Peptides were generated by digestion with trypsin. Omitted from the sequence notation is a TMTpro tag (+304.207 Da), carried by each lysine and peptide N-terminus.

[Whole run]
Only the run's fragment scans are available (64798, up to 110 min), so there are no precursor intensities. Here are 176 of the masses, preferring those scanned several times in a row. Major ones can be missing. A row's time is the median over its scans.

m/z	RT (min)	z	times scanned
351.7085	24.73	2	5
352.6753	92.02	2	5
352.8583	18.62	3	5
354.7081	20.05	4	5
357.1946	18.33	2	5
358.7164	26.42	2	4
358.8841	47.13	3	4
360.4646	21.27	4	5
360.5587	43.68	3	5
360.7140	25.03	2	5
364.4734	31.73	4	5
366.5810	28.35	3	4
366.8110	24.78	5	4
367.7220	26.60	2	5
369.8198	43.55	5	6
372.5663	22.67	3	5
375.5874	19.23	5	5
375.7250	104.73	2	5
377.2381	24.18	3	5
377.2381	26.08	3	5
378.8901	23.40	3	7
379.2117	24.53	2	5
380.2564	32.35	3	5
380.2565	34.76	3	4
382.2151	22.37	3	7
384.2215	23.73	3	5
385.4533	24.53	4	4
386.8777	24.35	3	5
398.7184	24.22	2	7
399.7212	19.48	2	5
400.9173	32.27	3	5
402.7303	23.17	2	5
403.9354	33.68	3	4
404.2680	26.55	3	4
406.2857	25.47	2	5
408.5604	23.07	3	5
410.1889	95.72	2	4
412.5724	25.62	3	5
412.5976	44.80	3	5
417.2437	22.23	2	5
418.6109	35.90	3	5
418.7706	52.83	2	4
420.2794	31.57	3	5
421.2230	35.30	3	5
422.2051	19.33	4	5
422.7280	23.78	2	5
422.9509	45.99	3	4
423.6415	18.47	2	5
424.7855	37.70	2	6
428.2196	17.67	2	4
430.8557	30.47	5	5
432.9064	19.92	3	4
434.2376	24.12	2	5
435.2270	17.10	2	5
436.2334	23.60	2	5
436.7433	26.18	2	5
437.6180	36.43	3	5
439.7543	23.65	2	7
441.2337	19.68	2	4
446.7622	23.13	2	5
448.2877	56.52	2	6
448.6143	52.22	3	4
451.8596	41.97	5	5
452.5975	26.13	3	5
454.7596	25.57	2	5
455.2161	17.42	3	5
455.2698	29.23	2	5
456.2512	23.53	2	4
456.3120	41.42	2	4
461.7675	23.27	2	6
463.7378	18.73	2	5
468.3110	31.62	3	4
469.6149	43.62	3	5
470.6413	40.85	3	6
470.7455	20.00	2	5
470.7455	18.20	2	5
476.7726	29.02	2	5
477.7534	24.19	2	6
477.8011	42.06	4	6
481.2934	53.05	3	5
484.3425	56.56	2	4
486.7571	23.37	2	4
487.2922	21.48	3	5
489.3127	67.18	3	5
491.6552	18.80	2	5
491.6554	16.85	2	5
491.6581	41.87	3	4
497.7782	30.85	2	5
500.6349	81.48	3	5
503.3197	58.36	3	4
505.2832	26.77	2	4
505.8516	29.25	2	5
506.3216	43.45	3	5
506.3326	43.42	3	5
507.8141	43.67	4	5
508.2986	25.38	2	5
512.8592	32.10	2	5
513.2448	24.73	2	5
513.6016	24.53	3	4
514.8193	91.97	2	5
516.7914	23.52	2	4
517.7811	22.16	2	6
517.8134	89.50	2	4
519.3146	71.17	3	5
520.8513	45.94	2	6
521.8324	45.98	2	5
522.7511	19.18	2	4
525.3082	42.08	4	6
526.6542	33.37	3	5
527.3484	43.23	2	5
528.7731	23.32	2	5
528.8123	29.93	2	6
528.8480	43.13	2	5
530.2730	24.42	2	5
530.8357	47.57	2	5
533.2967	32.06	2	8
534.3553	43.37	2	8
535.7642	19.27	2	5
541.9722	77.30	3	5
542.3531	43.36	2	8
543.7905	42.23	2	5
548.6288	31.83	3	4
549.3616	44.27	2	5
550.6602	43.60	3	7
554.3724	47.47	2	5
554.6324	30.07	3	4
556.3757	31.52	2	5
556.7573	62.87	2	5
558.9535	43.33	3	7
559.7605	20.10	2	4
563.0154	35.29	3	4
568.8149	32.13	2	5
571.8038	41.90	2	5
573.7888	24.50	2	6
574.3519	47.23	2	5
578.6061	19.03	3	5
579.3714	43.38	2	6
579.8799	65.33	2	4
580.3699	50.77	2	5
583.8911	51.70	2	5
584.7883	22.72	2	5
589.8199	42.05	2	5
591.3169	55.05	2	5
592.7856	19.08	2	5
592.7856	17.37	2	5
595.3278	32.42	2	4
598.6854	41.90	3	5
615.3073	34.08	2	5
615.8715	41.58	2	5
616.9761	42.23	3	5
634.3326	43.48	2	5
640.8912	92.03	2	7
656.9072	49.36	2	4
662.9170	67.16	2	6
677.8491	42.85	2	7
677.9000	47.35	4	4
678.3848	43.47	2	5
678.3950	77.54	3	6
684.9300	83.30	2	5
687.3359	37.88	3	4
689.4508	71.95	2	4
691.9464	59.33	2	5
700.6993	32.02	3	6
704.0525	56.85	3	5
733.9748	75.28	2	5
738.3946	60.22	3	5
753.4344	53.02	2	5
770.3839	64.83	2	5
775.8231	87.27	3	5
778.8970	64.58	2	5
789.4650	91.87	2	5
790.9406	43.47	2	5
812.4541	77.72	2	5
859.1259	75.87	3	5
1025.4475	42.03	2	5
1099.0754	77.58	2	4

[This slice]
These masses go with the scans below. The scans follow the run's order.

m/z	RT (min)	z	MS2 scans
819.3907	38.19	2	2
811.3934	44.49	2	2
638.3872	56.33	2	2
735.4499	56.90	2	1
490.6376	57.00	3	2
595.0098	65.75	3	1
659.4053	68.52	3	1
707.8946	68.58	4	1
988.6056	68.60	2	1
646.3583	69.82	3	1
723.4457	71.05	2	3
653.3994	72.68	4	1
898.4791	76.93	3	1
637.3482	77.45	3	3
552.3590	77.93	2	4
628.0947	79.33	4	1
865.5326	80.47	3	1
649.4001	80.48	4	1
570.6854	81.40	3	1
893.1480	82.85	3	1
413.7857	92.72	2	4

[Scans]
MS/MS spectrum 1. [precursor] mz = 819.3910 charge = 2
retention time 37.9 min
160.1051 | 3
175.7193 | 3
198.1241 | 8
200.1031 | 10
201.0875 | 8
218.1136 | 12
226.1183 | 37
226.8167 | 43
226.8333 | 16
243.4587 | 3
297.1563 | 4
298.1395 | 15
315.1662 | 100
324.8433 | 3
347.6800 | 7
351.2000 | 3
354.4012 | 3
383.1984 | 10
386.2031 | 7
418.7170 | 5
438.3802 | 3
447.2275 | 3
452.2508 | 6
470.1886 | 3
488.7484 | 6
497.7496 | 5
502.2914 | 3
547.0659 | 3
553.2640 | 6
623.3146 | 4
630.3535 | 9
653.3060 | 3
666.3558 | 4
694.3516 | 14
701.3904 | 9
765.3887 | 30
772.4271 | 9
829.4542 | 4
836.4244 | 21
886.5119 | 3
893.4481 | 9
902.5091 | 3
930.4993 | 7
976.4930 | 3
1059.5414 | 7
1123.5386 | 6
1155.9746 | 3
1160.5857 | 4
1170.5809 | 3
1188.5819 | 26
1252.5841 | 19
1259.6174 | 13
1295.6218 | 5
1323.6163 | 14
Leading candidate: M[+15.9949]GGGAAAGTEEAPQA
P(correct): 99%
Peak labels:
m/z 218.1136: y2
m/z 315.1662: y3
m/z 386.2031: y4
m/z 452.2508: b1
m/z 623.3146: b4
m/z 694.3516: b5
m/z 765.3887: b6
m/z 836.4244: b7
m/z 893.4481: b8
m/z 1123.5386: b10
m/z 1252.5841: b11
m/z 1323.6163: b12
m/z 200.1031: y2-H2O
m/z 201.0875: y2-NH3
m/z 297.1563: y3-H2O
m/z 298.1395: y3-NH3
m/z 502.2914: b3-CH4SO
m/z 630.3535: b5-CH4SO
m/z 701.3904: b6-CH4SO
m/z 772.4271: b7-CH4SO
m/z 829.4542: b8-CH4SO
m/z 930.4993: b9-CH4SO
m/z 976.4930: b9-H2O
m/z 1059.5414: b10-CH4SO
m/z 1188.5819: b11-CH4SO
m/z 1259.6174: b12-CH4SO
m/z 666.3558: a5
m/z 1295.6218: a12
m/z 198.1241: int PQ-CO
m/z 226.1183: int PQ

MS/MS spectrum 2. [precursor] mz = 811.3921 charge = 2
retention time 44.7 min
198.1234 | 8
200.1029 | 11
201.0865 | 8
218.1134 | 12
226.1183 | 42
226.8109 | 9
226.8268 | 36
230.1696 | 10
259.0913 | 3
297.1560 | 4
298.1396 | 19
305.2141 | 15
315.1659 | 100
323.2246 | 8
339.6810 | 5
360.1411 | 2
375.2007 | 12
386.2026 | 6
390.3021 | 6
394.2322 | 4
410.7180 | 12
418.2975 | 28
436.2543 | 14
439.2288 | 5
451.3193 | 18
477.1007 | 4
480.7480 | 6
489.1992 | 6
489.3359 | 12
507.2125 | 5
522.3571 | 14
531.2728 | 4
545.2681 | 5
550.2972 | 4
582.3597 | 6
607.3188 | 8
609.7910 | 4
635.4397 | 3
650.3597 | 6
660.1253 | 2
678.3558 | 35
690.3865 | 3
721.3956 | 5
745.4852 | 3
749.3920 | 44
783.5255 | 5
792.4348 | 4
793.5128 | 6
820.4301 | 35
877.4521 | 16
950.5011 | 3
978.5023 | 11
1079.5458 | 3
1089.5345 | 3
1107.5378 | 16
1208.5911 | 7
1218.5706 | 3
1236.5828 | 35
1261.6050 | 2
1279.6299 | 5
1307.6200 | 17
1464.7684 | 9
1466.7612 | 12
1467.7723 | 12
Compared with scan 1, the neutral mass is about 16.00 Da lighter. The peaks in common include scan 1's y2, y3 and y4. Shifted by that mass: scan 1's b1 to 436.2543, b4 to 607.3188, b5 to 678.3558, b6 to 749.3920, b7 to 820.4301.
Leading candidate: MGGGAAAGTEEAPQA
P(correct): 99%
Peak labels:
m/z 218.1134: y2
m/z 315.1659: y3
m/z 386.2026: y4
m/z 436.2543: b1
m/z 550.2972: b3
m/z 607.3188: b4
m/z 678.3558: b5
m/z 749.3920: b6
m/z 820.4301: b7
m/z 877.4521: b8
m/z 978.5023: b9
m/z 1107.5378: b10
m/z 1236.5828: b11
m/z 1307.6200: b12
m/z 200.1029: y2-H2O
m/z 201.0865: y2-NH3
m/z 297.1560: y3-H2O
m/z 298.1396: y3-NH3
m/z 1089.5345: b10-H2O
m/z 1218.5706: b11-H2O
m/z 650.3597: a5
m/z 721.3956: a6
m/z 792.4348: a7
m/z 950.5011: a9
m/z 1079.5458: a10
m/z 1208.5911: a11
m/z 1279.6299: a12
m/z 198.1234: int PQ-CO
m/z 226.1183: int PQ
m/z 259.0913: int EE
m/z 360.1411: int TEE
m/z 305.2141: cleaved tag

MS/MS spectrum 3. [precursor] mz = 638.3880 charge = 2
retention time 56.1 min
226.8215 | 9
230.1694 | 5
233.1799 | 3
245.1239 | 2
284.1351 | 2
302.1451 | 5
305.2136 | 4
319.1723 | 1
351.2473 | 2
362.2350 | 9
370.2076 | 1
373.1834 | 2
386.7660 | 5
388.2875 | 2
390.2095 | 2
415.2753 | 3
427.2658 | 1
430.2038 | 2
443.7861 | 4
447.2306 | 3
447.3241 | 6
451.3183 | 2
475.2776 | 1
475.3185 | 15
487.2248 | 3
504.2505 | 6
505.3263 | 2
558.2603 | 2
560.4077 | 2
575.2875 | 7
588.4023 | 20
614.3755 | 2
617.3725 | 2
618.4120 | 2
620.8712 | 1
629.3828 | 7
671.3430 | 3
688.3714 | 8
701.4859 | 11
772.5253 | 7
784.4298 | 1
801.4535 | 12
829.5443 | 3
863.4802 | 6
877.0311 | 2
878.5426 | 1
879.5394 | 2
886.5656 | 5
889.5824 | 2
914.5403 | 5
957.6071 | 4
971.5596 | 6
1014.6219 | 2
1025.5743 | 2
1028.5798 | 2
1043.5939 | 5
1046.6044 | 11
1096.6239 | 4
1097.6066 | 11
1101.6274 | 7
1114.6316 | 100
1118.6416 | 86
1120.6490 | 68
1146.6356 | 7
Leading candidate: GIILAGGAGSR
P(correct): 99%
Peak labels:
m/z 319.1723: y3
m/z 390.2095: y4
m/z 447.2306: y5
m/z 504.2505: y6
m/z 575.2875: y7
m/z 688.3714: y8
m/z 801.4535: y9
m/z 914.5403: y10
m/z 362.2350: b1
m/z 475.3185: b2
m/z 588.4023: b3
m/z 701.4859: b4
m/z 772.5253: b5
m/z 829.5443: b6
m/z 886.5656: b7
m/z 957.6071: b8
m/z 1014.6219: b9
m/z 245.1239: y2-NH3
m/z 302.1451: y3-NH3
m/z 373.1834: y4-NH3
m/z 430.2038: y5-NH3
m/z 487.2248: y6-NH3
m/z 558.2603: y7-NH3
m/z 671.3430: y8-NH3
m/z 784.4298: y9-NH3
m/z 447.3241: a2
m/z 560.4077: a3
m/z 629.3828: precursor-H2O++
m/z 305.2136: cleaved tag

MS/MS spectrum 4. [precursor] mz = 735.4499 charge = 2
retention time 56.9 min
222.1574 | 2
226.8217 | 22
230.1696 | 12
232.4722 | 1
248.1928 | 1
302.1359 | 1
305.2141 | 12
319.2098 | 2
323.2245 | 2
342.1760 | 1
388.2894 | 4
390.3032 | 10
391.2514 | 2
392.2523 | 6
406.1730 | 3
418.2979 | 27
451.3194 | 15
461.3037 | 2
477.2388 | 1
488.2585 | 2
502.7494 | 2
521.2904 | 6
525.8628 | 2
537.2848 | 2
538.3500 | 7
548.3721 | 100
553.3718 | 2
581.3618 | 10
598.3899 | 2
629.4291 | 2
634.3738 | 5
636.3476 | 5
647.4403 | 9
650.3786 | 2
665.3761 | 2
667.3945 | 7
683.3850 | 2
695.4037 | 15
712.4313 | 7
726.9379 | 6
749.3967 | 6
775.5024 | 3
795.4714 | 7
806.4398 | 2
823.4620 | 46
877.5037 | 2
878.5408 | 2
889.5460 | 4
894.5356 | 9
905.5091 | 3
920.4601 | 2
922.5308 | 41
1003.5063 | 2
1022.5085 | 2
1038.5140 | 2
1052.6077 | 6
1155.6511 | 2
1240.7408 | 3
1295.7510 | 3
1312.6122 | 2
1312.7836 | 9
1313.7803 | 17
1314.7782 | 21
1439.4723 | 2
Leading candidate: LYNQVPK
P(correct): 99%
Peak labels:
m/z 451.3194: y1
m/z 548.3721: y2
m/z 647.4403: y3
m/z 775.5024: y4
m/z 889.5460: y5
m/z 1052.6077: y6
m/z 418.2979: b1
m/z 581.3618: b2
m/z 695.4037: b3
m/z 823.4620: b4
m/z 922.5308: b5
m/z 629.4291: y3-H2O
m/z 806.4398: b4-NH3
m/z 905.5091: b5-NH3
m/z 390.3032: a1
m/z 553.3718: a2
m/z 795.4714: a4
m/z 894.5356: a5
m/z 726.9379: precursor-NH3++
m/z 342.1760: int NQV
m/z 406.1730: int YNQ
m/z 305.2141: cleaved tag

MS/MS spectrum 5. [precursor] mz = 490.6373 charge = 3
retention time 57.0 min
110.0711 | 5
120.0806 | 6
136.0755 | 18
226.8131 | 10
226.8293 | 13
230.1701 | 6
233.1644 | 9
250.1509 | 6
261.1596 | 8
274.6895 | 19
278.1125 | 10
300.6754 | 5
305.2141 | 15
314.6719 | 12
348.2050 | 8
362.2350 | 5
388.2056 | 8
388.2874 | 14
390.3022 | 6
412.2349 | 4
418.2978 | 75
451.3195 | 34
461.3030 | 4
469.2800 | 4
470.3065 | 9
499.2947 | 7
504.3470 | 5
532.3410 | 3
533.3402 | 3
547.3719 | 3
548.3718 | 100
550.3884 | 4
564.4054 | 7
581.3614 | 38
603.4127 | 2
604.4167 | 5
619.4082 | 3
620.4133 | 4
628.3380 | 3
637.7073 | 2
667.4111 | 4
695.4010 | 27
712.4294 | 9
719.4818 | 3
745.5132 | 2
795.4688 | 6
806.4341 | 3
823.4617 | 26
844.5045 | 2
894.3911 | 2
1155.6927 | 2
Same neutral mass as scan 4, in a different charge state and at about the same time. Recurring here: that scan's b1, b2, b3, b4, y1 and y2.
Leading candidate: LYNQVPK
P(correct): 99%
Peak labels:
m/z 451.3195: y1
m/z 548.3718: y2
m/z 274.6895: y2++
m/z 418.2978: b1
m/z 581.3614: b2
m/z 695.4010: b3
m/z 823.4617: b4
m/z 806.4341: b4-NH3
m/z 390.3022: a1
m/z 667.4111: a3
m/z 795.4688: a4
m/z 278.1125: int YN
m/z 136.0755: imm(Y)
m/z 305.2141: cleaved tag

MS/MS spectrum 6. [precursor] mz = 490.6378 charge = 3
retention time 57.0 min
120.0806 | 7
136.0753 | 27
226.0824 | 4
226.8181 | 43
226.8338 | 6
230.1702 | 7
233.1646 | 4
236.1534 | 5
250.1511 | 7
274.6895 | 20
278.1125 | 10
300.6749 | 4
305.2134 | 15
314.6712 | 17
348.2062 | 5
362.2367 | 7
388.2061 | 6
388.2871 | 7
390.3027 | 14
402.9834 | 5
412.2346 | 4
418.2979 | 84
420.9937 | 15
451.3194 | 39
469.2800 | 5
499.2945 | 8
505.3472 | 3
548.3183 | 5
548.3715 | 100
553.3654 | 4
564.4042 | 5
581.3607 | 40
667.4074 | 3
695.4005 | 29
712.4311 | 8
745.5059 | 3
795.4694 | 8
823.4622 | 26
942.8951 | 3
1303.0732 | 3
Same precursor as scan 5 and at about the same time. Recurring here: that scan's b1, b2, b3, b4, y1, y2 and y2++.
Leading candidate: LYNQVPK
P(correct): 99%
Peak labels:
m/z 451.3194: y1
m/z 548.3715: y2
m/z 274.6895: y2++
m/z 418.2979: b1
m/z 581.3607: b2
m/z 695.4005: b3
m/z 823.4622: b4
m/z 390.3027: a1
m/z 553.3654: a2
m/z 667.4074: a3
m/z 795.4694: a4
m/z 278.1125: int YN
m/z 136.0753: imm(Y)
m/z 305.2134: cleaved tag

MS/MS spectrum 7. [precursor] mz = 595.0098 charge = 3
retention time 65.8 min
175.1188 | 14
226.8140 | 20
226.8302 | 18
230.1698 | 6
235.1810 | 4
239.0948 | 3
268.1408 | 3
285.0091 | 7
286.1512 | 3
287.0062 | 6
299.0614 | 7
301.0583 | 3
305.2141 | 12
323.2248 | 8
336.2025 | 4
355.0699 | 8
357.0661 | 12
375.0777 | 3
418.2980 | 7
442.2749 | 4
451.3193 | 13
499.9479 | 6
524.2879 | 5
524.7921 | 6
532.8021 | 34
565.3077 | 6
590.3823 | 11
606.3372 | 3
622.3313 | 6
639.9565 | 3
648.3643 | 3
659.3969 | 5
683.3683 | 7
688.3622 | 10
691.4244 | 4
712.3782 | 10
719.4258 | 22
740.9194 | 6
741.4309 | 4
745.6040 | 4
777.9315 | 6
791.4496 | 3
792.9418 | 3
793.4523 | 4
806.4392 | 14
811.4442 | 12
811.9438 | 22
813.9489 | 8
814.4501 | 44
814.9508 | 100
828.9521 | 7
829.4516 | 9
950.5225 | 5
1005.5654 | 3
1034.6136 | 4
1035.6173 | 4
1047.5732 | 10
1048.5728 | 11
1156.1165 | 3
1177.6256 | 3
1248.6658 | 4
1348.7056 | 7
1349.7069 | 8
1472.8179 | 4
Leading candidate: LTAEPVRFVYQR
P(correct): 99%
Peak labels:
m/z 175.1188: y1
m/z 565.3077: y4
m/z 712.3782: y5
m/z 532.8021: y8++
m/z 683.3683: y11++
m/z 418.2980: b1
m/z 590.3823: b3
m/z 719.4258: b4
m/z 659.3969: b9++
m/z 740.9194: b10++
m/z 286.1512: y2-NH3
m/z 950.5225: y7-NH3
m/z 1047.5732: y8-NH3
m/z 524.2879: y8-NH3++
m/z 1348.7056: y11-NH3
m/z 305.2141: cleaved tag
m/z 524.7921: y8-NH3++ isotope
m/z 1048.5728: y8-NH3 isotope
m/z 1349.7069: y11-NH3 isotope

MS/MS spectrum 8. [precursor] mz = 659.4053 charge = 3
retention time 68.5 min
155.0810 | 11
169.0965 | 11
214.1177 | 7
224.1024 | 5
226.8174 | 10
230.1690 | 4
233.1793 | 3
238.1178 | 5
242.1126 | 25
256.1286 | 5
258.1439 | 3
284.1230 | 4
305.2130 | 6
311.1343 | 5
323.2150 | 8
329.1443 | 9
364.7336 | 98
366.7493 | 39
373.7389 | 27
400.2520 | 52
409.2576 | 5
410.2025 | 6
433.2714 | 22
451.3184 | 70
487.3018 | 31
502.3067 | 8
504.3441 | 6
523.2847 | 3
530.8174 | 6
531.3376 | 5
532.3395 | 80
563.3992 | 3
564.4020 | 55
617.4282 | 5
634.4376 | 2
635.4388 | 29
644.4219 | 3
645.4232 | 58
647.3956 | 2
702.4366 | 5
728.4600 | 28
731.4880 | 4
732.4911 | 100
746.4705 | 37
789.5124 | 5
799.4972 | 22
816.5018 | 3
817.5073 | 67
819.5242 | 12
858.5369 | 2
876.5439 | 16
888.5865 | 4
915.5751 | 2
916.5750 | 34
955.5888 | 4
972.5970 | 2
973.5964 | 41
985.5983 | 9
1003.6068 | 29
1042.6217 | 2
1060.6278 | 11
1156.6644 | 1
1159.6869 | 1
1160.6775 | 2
Leading candidate: GAVITAVSPGSPALK
P(correct): 99%
Peak labels:
m/z 451.3184: y1
m/z 564.4020: y2
m/z 635.4388: y3
m/z 732.4911: y4
m/z 366.7493: y4++
m/z 819.5242: y5
m/z 876.5439: y6
m/z 973.5964: y7
m/z 487.3018: y7++
m/z 1060.6278: y8
m/z 530.8174: y8++
m/z 1159.6869: y9
m/z 433.2714: b2
m/z 532.3395: b3
m/z 645.4232: b4
m/z 746.4705: b5
m/z 817.5073: b6
m/z 916.5750: b7
m/z 1003.6068: b8
m/z 617.4282: y3-H2O
m/z 858.5369: y6-H2O
m/z 955.5888: y7-H2O
m/z 1042.6217: y8-H2O
m/z 728.4600: b5-H2O
m/z 799.4972: b6-H2O
m/z 985.5983: b8-H2O
m/z 504.3441: a3
m/z 789.5124: a6
m/z 888.5865: a7
m/z 155.0810: int PG
m/z 169.0965: int PA
m/z 224.1024: int SPG-H2O
m/z 238.1178: int SPA-H2O
m/z 242.1126: int SPG
m/z 256.1286: int SPA
m/z 258.1439: int AVS
m/z 329.1443: int SPGS
m/z 410.2025: int PGSPA
m/z 523.2847: int PGSPAL
m/z 305.2130: cleaved tag

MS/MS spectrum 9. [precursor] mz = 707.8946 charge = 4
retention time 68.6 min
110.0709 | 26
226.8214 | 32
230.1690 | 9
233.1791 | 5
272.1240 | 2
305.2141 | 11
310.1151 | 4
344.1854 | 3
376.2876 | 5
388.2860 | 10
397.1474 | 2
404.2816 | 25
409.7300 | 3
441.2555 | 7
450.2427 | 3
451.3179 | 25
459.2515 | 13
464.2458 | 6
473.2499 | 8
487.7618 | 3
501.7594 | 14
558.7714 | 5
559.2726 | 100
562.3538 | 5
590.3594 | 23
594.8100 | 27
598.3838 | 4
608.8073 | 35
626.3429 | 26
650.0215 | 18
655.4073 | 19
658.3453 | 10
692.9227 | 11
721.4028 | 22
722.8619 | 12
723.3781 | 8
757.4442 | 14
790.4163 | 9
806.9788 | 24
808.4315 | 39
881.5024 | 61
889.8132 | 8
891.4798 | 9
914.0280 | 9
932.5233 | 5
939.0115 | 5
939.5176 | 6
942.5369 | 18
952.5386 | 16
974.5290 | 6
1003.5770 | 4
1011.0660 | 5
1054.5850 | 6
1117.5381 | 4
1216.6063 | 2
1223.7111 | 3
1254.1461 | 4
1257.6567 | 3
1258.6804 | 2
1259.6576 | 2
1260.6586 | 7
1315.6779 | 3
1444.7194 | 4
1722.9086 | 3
Leading candidate: VWMSHGDVVEKAPEGFK
P(correct): 99%
Peak labels:
m/z 451.3179: y1
m/z 598.3838: y2
m/z 655.4073: y3
m/z 881.5024: y5
m/z 441.2555: y5++
m/z 952.5386: y6
m/z 692.9227: y7++
m/z 757.4442: y8++
m/z 806.9788: y9++
m/z 914.0280: y11++
m/z 942.5369: y12++
m/z 1011.0660: y13++
m/z 1054.5850: y14++
m/z 404.2816: b1
m/z 590.3594: b2
m/z 721.4028: b3
m/z 808.4315: b4
m/z 473.2499: b5++
m/z 501.7594: b6++
m/z 1117.5381: b7
m/z 559.2726: b7++
m/z 1216.6063: b8
m/z 608.8073: b8++
m/z 1315.6779: b9
m/z 658.3453: b9++
m/z 1444.7194: b10
m/z 722.8619: b10++
m/z 939.0115: b11++
m/z 626.3429: b11+++
m/z 974.5290: b12++
m/z 650.0215: b12+++
m/z 790.4163: b4-H2O
m/z 464.2458: b5-H2O++
m/z 376.2876: a1
m/z 272.1240: int GDV
m/z 310.1151: int HGD
m/z 397.1474: int SHGD
m/z 562.3538: int EK
m/z 110.0709: imm(H)
m/z 305.2141: cleaved tag
m/z 939.5176: b11++ isotope

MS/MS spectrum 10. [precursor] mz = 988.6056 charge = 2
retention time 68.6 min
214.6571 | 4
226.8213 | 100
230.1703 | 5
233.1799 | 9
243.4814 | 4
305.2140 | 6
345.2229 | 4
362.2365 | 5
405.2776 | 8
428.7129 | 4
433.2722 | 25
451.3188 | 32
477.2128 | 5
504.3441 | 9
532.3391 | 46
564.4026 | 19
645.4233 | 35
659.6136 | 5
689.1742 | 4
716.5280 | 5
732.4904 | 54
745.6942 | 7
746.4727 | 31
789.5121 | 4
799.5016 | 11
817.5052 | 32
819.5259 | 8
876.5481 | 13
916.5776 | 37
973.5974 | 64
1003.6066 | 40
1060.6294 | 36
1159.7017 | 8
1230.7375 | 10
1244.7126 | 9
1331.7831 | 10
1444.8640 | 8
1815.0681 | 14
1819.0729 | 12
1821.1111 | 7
The same neutral mass as scan 8, in a different charge state and at about the same time. The peaks in common include scan 8's y1, y2, y4, y5, y6, y7, y8 and y9.
Leading candidate: GAVITAVSPGSPALK
P(correct): 99%
Peak labels:
m/z 451.3188: y1
m/z 564.4026: y2
m/z 732.4904: y4
m/z 819.5259: y5
m/z 876.5481: y6
m/z 973.5974: y7
m/z 1060.6294: y8
m/z 1159.7017: y9
m/z 1230.7375: y10
m/z 1331.7831: y11
m/z 1444.8640: y12
m/z 362.2365: b1
m/z 433.2722: b2
m/z 532.3391: b3
m/z 645.4233: b4
m/z 746.4727: b5
m/z 817.5052: b6
m/z 916.5776: b7
m/z 1003.6066: b8
m/z 1244.7126: b11
m/z 799.5016: b6-H2O
m/z 405.2776: a2
m/z 504.3441: a3
m/z 789.5121: a6
m/z 305.2140: cleaved tag

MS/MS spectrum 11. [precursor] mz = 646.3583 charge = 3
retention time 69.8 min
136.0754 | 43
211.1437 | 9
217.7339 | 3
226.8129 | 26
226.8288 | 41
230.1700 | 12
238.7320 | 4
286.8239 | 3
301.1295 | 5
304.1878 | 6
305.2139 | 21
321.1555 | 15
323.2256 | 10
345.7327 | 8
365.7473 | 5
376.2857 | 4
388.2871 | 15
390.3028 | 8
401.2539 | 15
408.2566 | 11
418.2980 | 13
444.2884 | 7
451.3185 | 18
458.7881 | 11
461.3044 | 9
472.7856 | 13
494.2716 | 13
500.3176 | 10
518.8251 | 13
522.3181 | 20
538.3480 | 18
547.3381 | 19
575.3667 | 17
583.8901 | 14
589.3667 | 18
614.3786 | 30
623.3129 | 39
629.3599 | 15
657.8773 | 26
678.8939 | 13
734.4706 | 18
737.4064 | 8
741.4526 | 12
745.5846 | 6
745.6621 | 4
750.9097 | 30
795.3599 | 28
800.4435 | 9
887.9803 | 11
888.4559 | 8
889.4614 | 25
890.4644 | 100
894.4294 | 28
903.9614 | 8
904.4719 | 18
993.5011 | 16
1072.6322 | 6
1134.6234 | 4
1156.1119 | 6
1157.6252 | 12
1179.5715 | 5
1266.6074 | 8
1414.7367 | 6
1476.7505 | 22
Leading candidate: RPLSWVVGDQ[+0.9840]GVYR
P(correct): 99%
Peak labels:
m/z 494.2716: y4
m/z 623.3129: y5
m/z 795.3599: y7
m/z 894.4294: y8
m/z 993.5011: y9
m/z 1179.5715: y10
m/z 1266.6074: y11
m/z 1476.7505: y13
m/z 472.7856: b5++
m/z 522.3181: b6++
m/z 657.8773: b9++
m/z 750.9097: b11++
m/z 800.4435: b12++
m/z 321.1555: y2-NH3
m/z 741.4526: b4-NH3
m/z 136.0754: imm(Y)
m/z 305.2139: cleaved tag

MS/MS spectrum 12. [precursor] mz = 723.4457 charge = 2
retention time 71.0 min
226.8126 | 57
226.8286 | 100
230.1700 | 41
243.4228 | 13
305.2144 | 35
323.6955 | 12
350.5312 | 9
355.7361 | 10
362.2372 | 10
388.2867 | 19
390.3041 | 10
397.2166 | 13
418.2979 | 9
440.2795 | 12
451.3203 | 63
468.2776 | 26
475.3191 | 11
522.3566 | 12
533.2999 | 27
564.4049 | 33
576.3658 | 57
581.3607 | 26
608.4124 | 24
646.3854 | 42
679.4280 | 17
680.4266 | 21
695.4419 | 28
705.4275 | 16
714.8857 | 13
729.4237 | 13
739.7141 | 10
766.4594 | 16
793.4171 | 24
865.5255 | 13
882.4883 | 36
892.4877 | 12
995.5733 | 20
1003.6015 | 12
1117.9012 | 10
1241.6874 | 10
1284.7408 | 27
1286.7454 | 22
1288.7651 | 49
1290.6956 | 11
Leading candidate: YLVSDLK
P(correct): 95%
Peak labels:
m/z 451.3203: y1
m/z 564.4049: y2
m/z 679.4280: y3
m/z 766.4594: y4
m/z 865.5255: y5
m/z 468.2776: b1
m/z 581.3607: b2
m/z 680.4266: b3
m/z 882.4883: b5
m/z 995.5733: b6
m/z 440.2795: a1
m/z 305.2144: cleaved tag

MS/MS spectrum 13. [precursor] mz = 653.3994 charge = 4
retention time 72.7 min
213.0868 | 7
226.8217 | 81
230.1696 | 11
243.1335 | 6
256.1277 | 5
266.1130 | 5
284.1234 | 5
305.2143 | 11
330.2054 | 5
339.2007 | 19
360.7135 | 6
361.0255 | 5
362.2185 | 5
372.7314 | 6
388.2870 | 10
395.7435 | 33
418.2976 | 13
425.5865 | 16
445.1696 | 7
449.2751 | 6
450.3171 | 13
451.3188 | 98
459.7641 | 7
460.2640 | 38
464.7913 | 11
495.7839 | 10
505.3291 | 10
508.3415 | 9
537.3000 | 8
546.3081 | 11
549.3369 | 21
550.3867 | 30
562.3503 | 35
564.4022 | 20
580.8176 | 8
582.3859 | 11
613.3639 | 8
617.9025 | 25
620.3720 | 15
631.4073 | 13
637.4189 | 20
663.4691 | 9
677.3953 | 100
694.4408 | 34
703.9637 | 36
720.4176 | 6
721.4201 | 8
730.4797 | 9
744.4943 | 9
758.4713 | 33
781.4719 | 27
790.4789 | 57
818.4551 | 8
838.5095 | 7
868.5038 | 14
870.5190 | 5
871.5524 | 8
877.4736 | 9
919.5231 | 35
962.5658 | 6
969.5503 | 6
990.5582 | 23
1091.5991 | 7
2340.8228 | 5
Leading candidate: TVGPVLGM[+15.9949]EPDKVVLK
P(correct): 99%
Peak labels:
m/z 451.3188: y1
m/z 564.4022: y2
m/z 663.4691: y3
m/z 703.9637: y7++
m/z 870.5190: y10++
m/z 505.3291: b2
m/z 562.3503: b3
m/z 758.4713: b5
m/z 871.5524: b6
m/z 838.5095: y10-CH4SO++
m/z 730.4797: a5
m/z 305.2143: cleaved tag
Probably co-isolated: LMAGLEATSSGSVK (3+, m/z 653.71): b2 549.3369, y2 550.3867, b3 620.3720, y3 637.4189, b4 677.3953, y4 694.4408, y5 781.4719, b5 790.4789, y6 868.5038, b6 919.5231, y7 969.5503, b7 990.5582, b8 1091.5991

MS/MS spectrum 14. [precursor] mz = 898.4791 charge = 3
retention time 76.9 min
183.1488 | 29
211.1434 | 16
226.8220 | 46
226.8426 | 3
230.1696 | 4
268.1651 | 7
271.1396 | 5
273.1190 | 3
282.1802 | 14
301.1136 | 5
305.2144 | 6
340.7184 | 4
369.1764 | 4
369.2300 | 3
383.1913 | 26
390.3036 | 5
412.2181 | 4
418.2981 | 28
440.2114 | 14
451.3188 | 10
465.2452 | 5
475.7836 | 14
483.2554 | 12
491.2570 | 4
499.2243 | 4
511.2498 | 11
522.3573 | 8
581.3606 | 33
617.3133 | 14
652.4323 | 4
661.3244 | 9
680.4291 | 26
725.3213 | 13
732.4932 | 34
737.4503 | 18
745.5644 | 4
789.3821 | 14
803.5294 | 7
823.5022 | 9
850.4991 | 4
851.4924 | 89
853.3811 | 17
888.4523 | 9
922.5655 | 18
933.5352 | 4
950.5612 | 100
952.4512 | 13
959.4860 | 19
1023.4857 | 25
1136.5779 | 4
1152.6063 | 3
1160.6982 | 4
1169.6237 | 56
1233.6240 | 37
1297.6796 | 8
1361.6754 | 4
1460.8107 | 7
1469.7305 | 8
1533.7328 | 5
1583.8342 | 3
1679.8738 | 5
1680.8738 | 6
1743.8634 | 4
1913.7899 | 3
Leading candidate: IYVGNVPIGDGAPIAVQSM[+15.9949]TNTR
P(correct): 99%
Peak labels:
m/z 491.2570: y4
m/z 725.3213: y6
m/z 853.3811: y7
m/z 952.4512: y8
m/z 1023.4857: y9
m/z 1136.5779: y10
m/z 1233.6240: y11
m/z 617.3133: y11++
m/z 1361.6754: y13
m/z 1533.7328: y15
m/z 1743.8634: y17
m/z 418.2981: b1
m/z 581.3606: b2
m/z 680.4291: b3
m/z 737.4503: b4
m/z 851.4924: b5
m/z 950.5612: b6
m/z 1160.6982: b8
m/z 1460.8107: b12
m/z 661.3244: y6-CH4SO
m/z 789.3821: y7-CH4SO
m/z 888.4523: y8-CH4SO
m/z 959.4860: y9-CH4SO
m/z 1169.6237: y11-CH4SO
m/z 1297.6796: y13-CH4SO
m/z 1469.7305: y15-CH4SO
m/z 1679.8738: y17-CH4SO
m/z 933.5352: b6-NH3
m/z 390.3036: a1
m/z 652.4323: a3
m/z 823.5022: a5
m/z 922.5655: a6
m/z 183.1488: int PI-CO
m/z 211.1434: int PI
m/z 268.1651: int PIG
m/z 271.1396: int VGN
m/z 282.1802: int API
m/z 301.1136: int GDGA
m/z 383.1913: int PIGD
m/z 440.2114: int PIGDG
m/z 511.2498: int PIGDGA
m/z 305.2144: cleaved tag
m/z 1680.8738: y17-CH4SO isotope

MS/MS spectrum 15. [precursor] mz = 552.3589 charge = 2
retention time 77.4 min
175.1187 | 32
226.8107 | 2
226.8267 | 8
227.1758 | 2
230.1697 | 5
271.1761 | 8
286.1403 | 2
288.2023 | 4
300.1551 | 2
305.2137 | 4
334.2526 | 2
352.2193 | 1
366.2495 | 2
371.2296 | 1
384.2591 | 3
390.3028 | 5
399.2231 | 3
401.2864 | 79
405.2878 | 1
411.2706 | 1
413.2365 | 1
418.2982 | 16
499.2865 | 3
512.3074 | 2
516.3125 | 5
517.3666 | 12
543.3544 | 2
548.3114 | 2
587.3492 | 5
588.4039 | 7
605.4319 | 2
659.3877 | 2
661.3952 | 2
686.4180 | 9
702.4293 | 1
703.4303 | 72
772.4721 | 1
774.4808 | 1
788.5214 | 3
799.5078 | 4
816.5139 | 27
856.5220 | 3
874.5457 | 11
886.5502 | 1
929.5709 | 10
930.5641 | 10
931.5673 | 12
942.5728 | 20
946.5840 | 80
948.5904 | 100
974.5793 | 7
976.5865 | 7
Leading candidate: LVADLIR
P(correct): 99%
Peak labels:
m/z 175.1187: y1
m/z 288.2023: y2
m/z 401.2864: y3
m/z 516.3125: y4
m/z 587.3492: y5
m/z 686.4180: y6
m/z 418.2982: b1
m/z 517.3666: b2
m/z 588.4039: b3
m/z 703.4303: b4
m/z 816.5139: b5
m/z 271.1761: y2-NH3
m/z 384.2591: y3-NH3
m/z 499.2865: y4-NH3
m/z 390.3028: a1
m/z 788.5214: a5
m/z 543.3544: precursor-H2O++
m/z 227.1758: int LI
m/z 286.1403: int VAD
m/z 300.1551: int ADL
m/z 399.2231: int VADL
m/z 413.2365: int ADLI
m/z 305.2137: cleaved tag

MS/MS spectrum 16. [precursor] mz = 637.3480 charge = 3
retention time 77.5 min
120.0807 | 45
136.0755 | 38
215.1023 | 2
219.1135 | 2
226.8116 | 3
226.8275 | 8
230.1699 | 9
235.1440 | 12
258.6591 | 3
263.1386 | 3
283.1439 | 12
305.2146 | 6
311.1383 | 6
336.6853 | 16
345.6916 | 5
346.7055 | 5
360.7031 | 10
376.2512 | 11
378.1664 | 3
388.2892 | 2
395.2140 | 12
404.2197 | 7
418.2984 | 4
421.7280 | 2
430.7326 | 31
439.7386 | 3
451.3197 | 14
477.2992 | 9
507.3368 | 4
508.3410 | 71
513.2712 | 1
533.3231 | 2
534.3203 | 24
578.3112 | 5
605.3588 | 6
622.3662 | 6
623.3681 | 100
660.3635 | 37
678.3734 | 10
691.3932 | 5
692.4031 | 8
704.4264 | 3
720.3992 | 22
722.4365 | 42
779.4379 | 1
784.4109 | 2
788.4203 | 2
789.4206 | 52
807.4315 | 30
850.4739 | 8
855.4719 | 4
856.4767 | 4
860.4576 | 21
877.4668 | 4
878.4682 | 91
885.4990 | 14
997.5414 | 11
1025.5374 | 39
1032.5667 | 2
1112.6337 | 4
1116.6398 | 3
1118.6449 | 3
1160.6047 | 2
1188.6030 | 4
Leading candidate: ATGWSAFYVDGK
P(correct): 99%
Peak labels:
m/z 451.3197: y1
m/z 508.3410: y2
m/z 623.3681: y3
m/z 722.4365: y4
m/z 885.4990: y5
m/z 1032.5667: y6
m/z 376.2512: b1
m/z 477.2992: b2
m/z 534.3203: b3
m/z 720.3992: b4
m/z 807.4315: b5
m/z 878.4682: b6
m/z 1025.5374: b7
m/z 1188.6030: b8
m/z 605.3588: y3-H2O
m/z 704.4264: y4-H2O
m/z 789.4206: b5-H2O
m/z 860.4576: b6-H2O
m/z 692.4031: a4
m/z 779.4379: a5
m/z 850.4739: a6
m/z 997.5414: a7
m/z 1160.6047: a8
m/z 215.1023: int VD
m/z 219.1135: int AF
m/z 235.1440: int YV-CO
m/z 263.1386: int YV
m/z 283.1439: int FY-CO
m/z 311.1383: int FY
m/z 378.1664: int YVD
m/z 120.0807: imm(F)
m/z 136.0755: imm(Y)
m/z 305.2146: cleaved tag

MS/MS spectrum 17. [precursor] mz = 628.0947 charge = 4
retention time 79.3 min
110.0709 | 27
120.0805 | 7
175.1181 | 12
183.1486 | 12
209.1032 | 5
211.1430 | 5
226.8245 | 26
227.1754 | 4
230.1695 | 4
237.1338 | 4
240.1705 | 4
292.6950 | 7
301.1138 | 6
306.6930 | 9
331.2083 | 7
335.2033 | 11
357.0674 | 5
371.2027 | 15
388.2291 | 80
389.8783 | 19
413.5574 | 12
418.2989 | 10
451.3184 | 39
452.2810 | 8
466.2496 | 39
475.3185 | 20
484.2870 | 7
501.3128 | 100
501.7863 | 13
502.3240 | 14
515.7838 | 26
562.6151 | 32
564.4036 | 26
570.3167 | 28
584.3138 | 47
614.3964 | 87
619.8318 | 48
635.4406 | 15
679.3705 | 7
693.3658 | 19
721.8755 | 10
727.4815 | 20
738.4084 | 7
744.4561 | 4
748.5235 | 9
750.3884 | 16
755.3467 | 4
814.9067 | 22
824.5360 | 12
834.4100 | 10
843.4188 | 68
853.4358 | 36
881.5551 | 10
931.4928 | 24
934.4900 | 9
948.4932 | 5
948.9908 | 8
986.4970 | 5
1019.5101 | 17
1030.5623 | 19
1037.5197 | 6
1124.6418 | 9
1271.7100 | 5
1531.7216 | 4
Leading candidate: IGHGFDVHAFGGEGPIIIGGVR
P(correct): 99%
Peak labels:
m/z 175.1181: y1
m/z 331.2083: y3
m/z 388.2291: y4
m/z 501.3128: y5
m/z 614.3964: y6
m/z 727.4815: y7
m/z 824.5360: y8
m/z 881.5551: y9
m/z 1124.6418: y12
m/z 1271.7100: y13
m/z 418.2989: b1
m/z 475.3185: b2
m/z 306.6930: b3++
m/z 335.2033: b4++
m/z 931.4928: b6
m/z 466.2496: b6++
m/z 1030.5623: b7
m/z 515.7838: b7++
m/z 584.3138: b8++
m/z 389.8783: b8+++
m/z 619.8318: b9++
m/z 413.5574: b9+++
m/z 693.3658: b10++
m/z 721.8755: b11++
m/z 750.3884: b12++
m/z 814.9067: b13++
m/z 843.4188: b14++
m/z 562.6151: b14+++
m/z 948.4932: b16++
m/z 371.2027: y4-NH3
m/z 484.2870: y5-NH3
m/z 834.4100: b14-H2O++
m/z 183.1486: int PI-CO
m/z 209.1032: int HA
m/z 211.1430: int PI
m/z 227.1754: int II
m/z 237.1338: int VH
m/z 301.1138: int GGEG
m/z 110.0709: imm(H)
m/z 120.0805: imm(F)
m/z 948.9908: b16++ isotope
Probably co-isolated: QASFDPSVLAIK (3+, m/z 628.71): y1 451.3184, y2 564.4036, y3 635.4406, b4 738.4084, y4 748.5235, b5 853.4358, b7 1037.5197

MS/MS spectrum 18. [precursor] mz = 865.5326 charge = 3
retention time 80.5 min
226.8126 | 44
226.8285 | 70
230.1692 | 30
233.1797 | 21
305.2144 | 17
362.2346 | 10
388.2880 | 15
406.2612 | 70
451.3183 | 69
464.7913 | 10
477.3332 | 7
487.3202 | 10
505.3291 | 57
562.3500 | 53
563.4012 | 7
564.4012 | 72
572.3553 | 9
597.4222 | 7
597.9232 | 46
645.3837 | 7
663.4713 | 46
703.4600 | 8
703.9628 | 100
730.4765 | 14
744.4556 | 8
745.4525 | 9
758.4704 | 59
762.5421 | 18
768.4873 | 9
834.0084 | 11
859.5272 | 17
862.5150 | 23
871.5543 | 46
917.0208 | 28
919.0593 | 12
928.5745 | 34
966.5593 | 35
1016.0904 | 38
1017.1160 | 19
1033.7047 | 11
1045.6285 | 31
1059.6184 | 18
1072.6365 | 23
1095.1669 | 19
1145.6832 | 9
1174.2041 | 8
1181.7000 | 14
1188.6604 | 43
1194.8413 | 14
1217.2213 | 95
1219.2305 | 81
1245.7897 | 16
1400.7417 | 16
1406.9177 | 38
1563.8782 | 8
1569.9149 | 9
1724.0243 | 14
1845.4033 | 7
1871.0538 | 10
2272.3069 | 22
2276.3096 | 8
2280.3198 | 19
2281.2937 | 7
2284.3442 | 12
Compared with scan 13, the neutral mass is about 15.99 Da lighter. The peaks in common include scan 13's b2, b3, b5, b6, y1, y2, y3 and y7++. Moved by the same mass, divided by the ion's charge: that scan's y10++ to 862.5150.
Leading candidate: TVGPVLGMEPDKVVLK
P(correct): 99%
Peak labels:
m/z 451.3183: y1
m/z 564.4012: y2
m/z 663.4713: y3
m/z 762.5421: y4
m/z 1194.8413: y5
m/z 597.9232: y5++
m/z 1406.9177: y7
m/z 703.9628: y7++
m/z 768.4873: y8++
m/z 834.0084: y9++
m/z 1724.0243: y10
m/z 862.5150: y10++
m/z 919.0593: y11++
m/z 1017.1160: y13++
m/z 1045.6285: y14++
m/z 1095.1669: y15++
m/z 406.2612: b1
m/z 505.3291: b2
m/z 562.3500: b3
m/z 758.4704: b5
m/z 871.5543: b6
m/z 928.5745: b7
m/z 1059.6184: b8
m/z 1188.6604: b9
m/z 1400.7417: b11
m/z 917.0208: b12++
m/z 966.5593: b13++
m/z 1016.0904: b14++
m/z 1072.6365: b15++
m/z 487.3202: b2-H2O
m/z 477.3332: a2
m/z 730.4765: a5
m/z 859.5272: precursor-H2O+++
m/z 645.3837: int PDK
m/z 744.4556: int PDKV
m/z 305.2144: cleaved tag

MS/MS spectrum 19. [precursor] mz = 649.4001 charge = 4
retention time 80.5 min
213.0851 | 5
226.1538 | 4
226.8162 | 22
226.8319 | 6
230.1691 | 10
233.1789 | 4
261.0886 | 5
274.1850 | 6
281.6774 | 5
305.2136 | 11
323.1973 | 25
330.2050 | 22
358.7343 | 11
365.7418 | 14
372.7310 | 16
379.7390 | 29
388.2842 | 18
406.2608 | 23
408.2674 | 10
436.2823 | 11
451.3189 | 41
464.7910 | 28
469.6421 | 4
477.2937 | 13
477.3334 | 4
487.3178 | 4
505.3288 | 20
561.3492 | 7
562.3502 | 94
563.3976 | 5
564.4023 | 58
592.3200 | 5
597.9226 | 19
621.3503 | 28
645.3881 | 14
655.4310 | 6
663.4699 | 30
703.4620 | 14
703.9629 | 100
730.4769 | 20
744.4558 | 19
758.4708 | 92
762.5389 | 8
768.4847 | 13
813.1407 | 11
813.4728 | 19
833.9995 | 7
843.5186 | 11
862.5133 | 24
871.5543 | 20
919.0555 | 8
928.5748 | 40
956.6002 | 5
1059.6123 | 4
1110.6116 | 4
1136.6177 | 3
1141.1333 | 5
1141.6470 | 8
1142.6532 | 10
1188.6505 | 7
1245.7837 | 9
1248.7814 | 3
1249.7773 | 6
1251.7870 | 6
The same neutral mass as scan 18, at another charge and at about the same time. Recurring here: that scan's y3, y4, y5++, y7++, y8++, y9++, y10++ and y11++.
Leading candidate: TVGPVLGMEPDKVVLK
P(correct): 99%
Peak labels:
m/z 451.3189: y1
m/z 564.4023: y2
m/z 663.4699: y3
m/z 762.5389: y4
m/z 597.9226: y5++
m/z 655.4310: y6++
m/z 703.9629: y7++
m/z 469.6421: y7+++
m/z 768.4847: y8++
m/z 833.9995: y9++
m/z 862.5133: y10++
m/z 919.0555: y11++
m/z 406.2608: b1
m/z 505.3288: b2
m/z 562.3502: b3
m/z 758.4708: b5
m/z 871.5543: b6
m/z 928.5748: b7
m/z 1059.6123: b8
m/z 1188.6505: b9
m/z 487.3178: b2-H2O
m/z 477.3334: a2
m/z 730.4769: a5
m/z 213.0851: int PD
m/z 261.0886: int ME
m/z 645.3881: int PDK
m/z 744.4558: int PDKV
m/z 843.5186: int PDKVV
m/z 956.6002: int PDKVVL
m/z 305.2136: cleaved tag

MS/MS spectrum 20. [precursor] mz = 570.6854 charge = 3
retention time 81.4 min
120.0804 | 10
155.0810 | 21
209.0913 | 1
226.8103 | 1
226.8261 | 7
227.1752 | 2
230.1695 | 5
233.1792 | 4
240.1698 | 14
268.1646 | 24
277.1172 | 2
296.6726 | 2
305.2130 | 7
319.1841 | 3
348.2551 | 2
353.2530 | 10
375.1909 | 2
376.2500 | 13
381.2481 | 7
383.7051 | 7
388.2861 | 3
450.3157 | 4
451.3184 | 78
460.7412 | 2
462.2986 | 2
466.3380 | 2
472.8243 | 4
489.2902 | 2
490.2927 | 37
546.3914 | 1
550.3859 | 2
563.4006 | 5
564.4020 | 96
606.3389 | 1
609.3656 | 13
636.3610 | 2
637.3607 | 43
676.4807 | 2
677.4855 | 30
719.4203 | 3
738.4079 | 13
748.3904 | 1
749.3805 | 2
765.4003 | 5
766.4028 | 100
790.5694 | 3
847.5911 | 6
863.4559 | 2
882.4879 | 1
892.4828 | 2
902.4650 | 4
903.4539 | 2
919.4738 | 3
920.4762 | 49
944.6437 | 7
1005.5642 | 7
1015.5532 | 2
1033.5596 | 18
Leading candidate: ANFEPGLILK
P(correct): 99%
Peak labels:
m/z 451.3184: y1
m/z 564.4020: y2
m/z 677.4855: y3
m/z 790.5694: y4
m/z 847.5911: y5
m/z 944.6437: y6
m/z 472.8243: y6++
m/z 376.2500: b1
m/z 490.2927: b2
m/z 637.3607: b3
m/z 766.4028: b4
m/z 863.4559: b5
m/z 920.4762: b6
m/z 1033.5596: b7
m/z 546.3914: y2-H2O
m/z 748.3904: b4-H2O
m/z 749.3805: b4-NH3
m/z 902.4650: b6-H2O
m/z 903.4539: b6-NH3
m/z 1015.5532: b7-H2O
m/z 348.2551: a1
m/z 462.2986: a2
m/z 609.3656: a3
m/z 738.4079: a4
m/z 892.4828: a6
m/z 1005.5642: a7
m/z 155.0810: int PG
m/z 227.1752: int LI
m/z 268.1646: int PGL
m/z 277.1172: int FE
m/z 381.2481: int PGLI
m/z 120.0804: imm(F)
m/z 305.2130: cleaved tag

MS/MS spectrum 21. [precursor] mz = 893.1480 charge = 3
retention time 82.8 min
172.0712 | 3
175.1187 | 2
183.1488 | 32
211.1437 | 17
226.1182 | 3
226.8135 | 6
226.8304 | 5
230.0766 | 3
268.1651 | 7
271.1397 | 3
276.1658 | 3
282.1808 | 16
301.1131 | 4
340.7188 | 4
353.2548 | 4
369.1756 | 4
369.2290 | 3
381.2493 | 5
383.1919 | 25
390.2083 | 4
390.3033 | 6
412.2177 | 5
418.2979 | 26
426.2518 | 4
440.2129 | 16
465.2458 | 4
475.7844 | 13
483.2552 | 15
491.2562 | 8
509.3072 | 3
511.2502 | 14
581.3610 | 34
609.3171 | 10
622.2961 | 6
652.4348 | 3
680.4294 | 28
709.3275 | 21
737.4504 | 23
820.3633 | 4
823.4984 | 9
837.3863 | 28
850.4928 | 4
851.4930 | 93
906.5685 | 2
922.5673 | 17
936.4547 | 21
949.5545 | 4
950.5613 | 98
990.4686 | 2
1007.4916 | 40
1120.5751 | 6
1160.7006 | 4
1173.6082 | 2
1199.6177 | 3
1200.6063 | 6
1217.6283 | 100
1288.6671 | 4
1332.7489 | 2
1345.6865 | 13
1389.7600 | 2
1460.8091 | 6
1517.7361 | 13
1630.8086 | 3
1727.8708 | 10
Compared with scan 14, this peptide measures about 15.99 Da lighter. Recurring here: scan 14's b2, b3, b4, b5, b6, b8, b12 and y4. Moved by the same mass: that scan's y6 to 709.3275, y7 to 837.3863, y8 to 936.4547, y9 to 1007.4916, y10 to 1120.5751.
Leading candidate: IYVGNVPIGDGAPIAVQSMTNTR
P(correct): 99%
Peak labels:
m/z 175.1187: y1
m/z 276.1658: y2
m/z 390.2083: y3
m/z 491.2562: y4
m/z 622.2961: y5
m/z 709.3275: y6
m/z 837.3863: y7
m/z 936.4547: y8
m/z 1007.4916: y9
m/z 1120.5751: y10
m/z 1217.6283: y11
m/z 609.3171: y11++
m/z 1288.6671: y12
m/z 1345.6865: y13
m/z 1517.7361: y15
m/z 1630.8086: y16
m/z 1727.8708: y17
m/z 418.2979: b1
m/z 581.3610: b2
m/z 680.4294: b3
m/z 737.4504: b4
m/z 851.4930: b5
m/z 950.5613: b6
m/z 1160.7006: b8
m/z 1332.7489: b10
m/z 1389.7600: b11
m/z 1460.8091: b12
m/z 820.3633: y7-NH3
m/z 990.4686: y9-NH3
m/z 1199.6177: y11-H2O
m/z 1200.6063: y11-NH3
m/z 390.3033: a1
m/z 652.4348: a3
m/z 823.4984: a5
m/z 922.5673: a6
m/z 172.0712: int GN
m/z 183.1488: int PI-CO
m/z 211.1437: int PI
m/z 226.1182: int GAP
m/z 230.0766: int GDG
m/z 268.1651: int PIG
m/z 271.1397: int VGN
m/z 282.1808: int API
m/z 301.1131: int GDGA
m/z 381.2493: int PIAV
m/z 383.1919: int PIGD
m/z 440.2129: int PIGDG
m/z 509.3072: int PIAVQ
m/z 511.2502: int PIGDGA

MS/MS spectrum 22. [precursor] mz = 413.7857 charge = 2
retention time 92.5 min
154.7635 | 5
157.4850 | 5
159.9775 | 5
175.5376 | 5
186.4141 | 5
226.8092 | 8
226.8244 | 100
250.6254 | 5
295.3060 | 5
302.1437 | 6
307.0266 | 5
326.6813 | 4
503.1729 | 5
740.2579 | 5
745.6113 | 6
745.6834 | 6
Leading candidate: no confident match

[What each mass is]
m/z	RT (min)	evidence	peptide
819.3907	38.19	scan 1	M[+15.9949]GGGAAAGTEEAPQA
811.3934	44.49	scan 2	MGGGAAAGTEEAPQA
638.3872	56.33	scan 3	GIILAGGAGSR
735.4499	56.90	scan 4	LYNQVPK
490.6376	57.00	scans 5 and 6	LYNQVPK
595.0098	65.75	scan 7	LTAEPVRFVYQR
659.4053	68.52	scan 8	GAVITAVSPGSPALK
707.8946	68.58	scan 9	VWMSHGDVVEKAPEGFK
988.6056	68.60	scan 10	GAVITAVSPGSPALK
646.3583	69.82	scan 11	RPLSWVVGDQ[+0.9840]GVYR
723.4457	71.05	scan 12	YLVSDLK
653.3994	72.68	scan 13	TVGPVLGM[+15.9949]EPDKVVLK
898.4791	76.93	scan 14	IYVGNVPIGDGAPIAVQSM[+15.9949]TNTR
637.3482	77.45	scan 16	ATGWSAFYVDGK
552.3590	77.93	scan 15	LVADLIR
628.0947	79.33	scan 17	IGHGFDVHAFGGEGPIIIGGVR
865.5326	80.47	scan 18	TVGPVLGMEPDKVVLK
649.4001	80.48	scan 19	TVGPVLGMEPDKVVLK
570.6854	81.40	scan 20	ANFEPGLILK
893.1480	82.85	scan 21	IYVGNVPIGDGAPIAVQSMTNTR
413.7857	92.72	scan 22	not assigned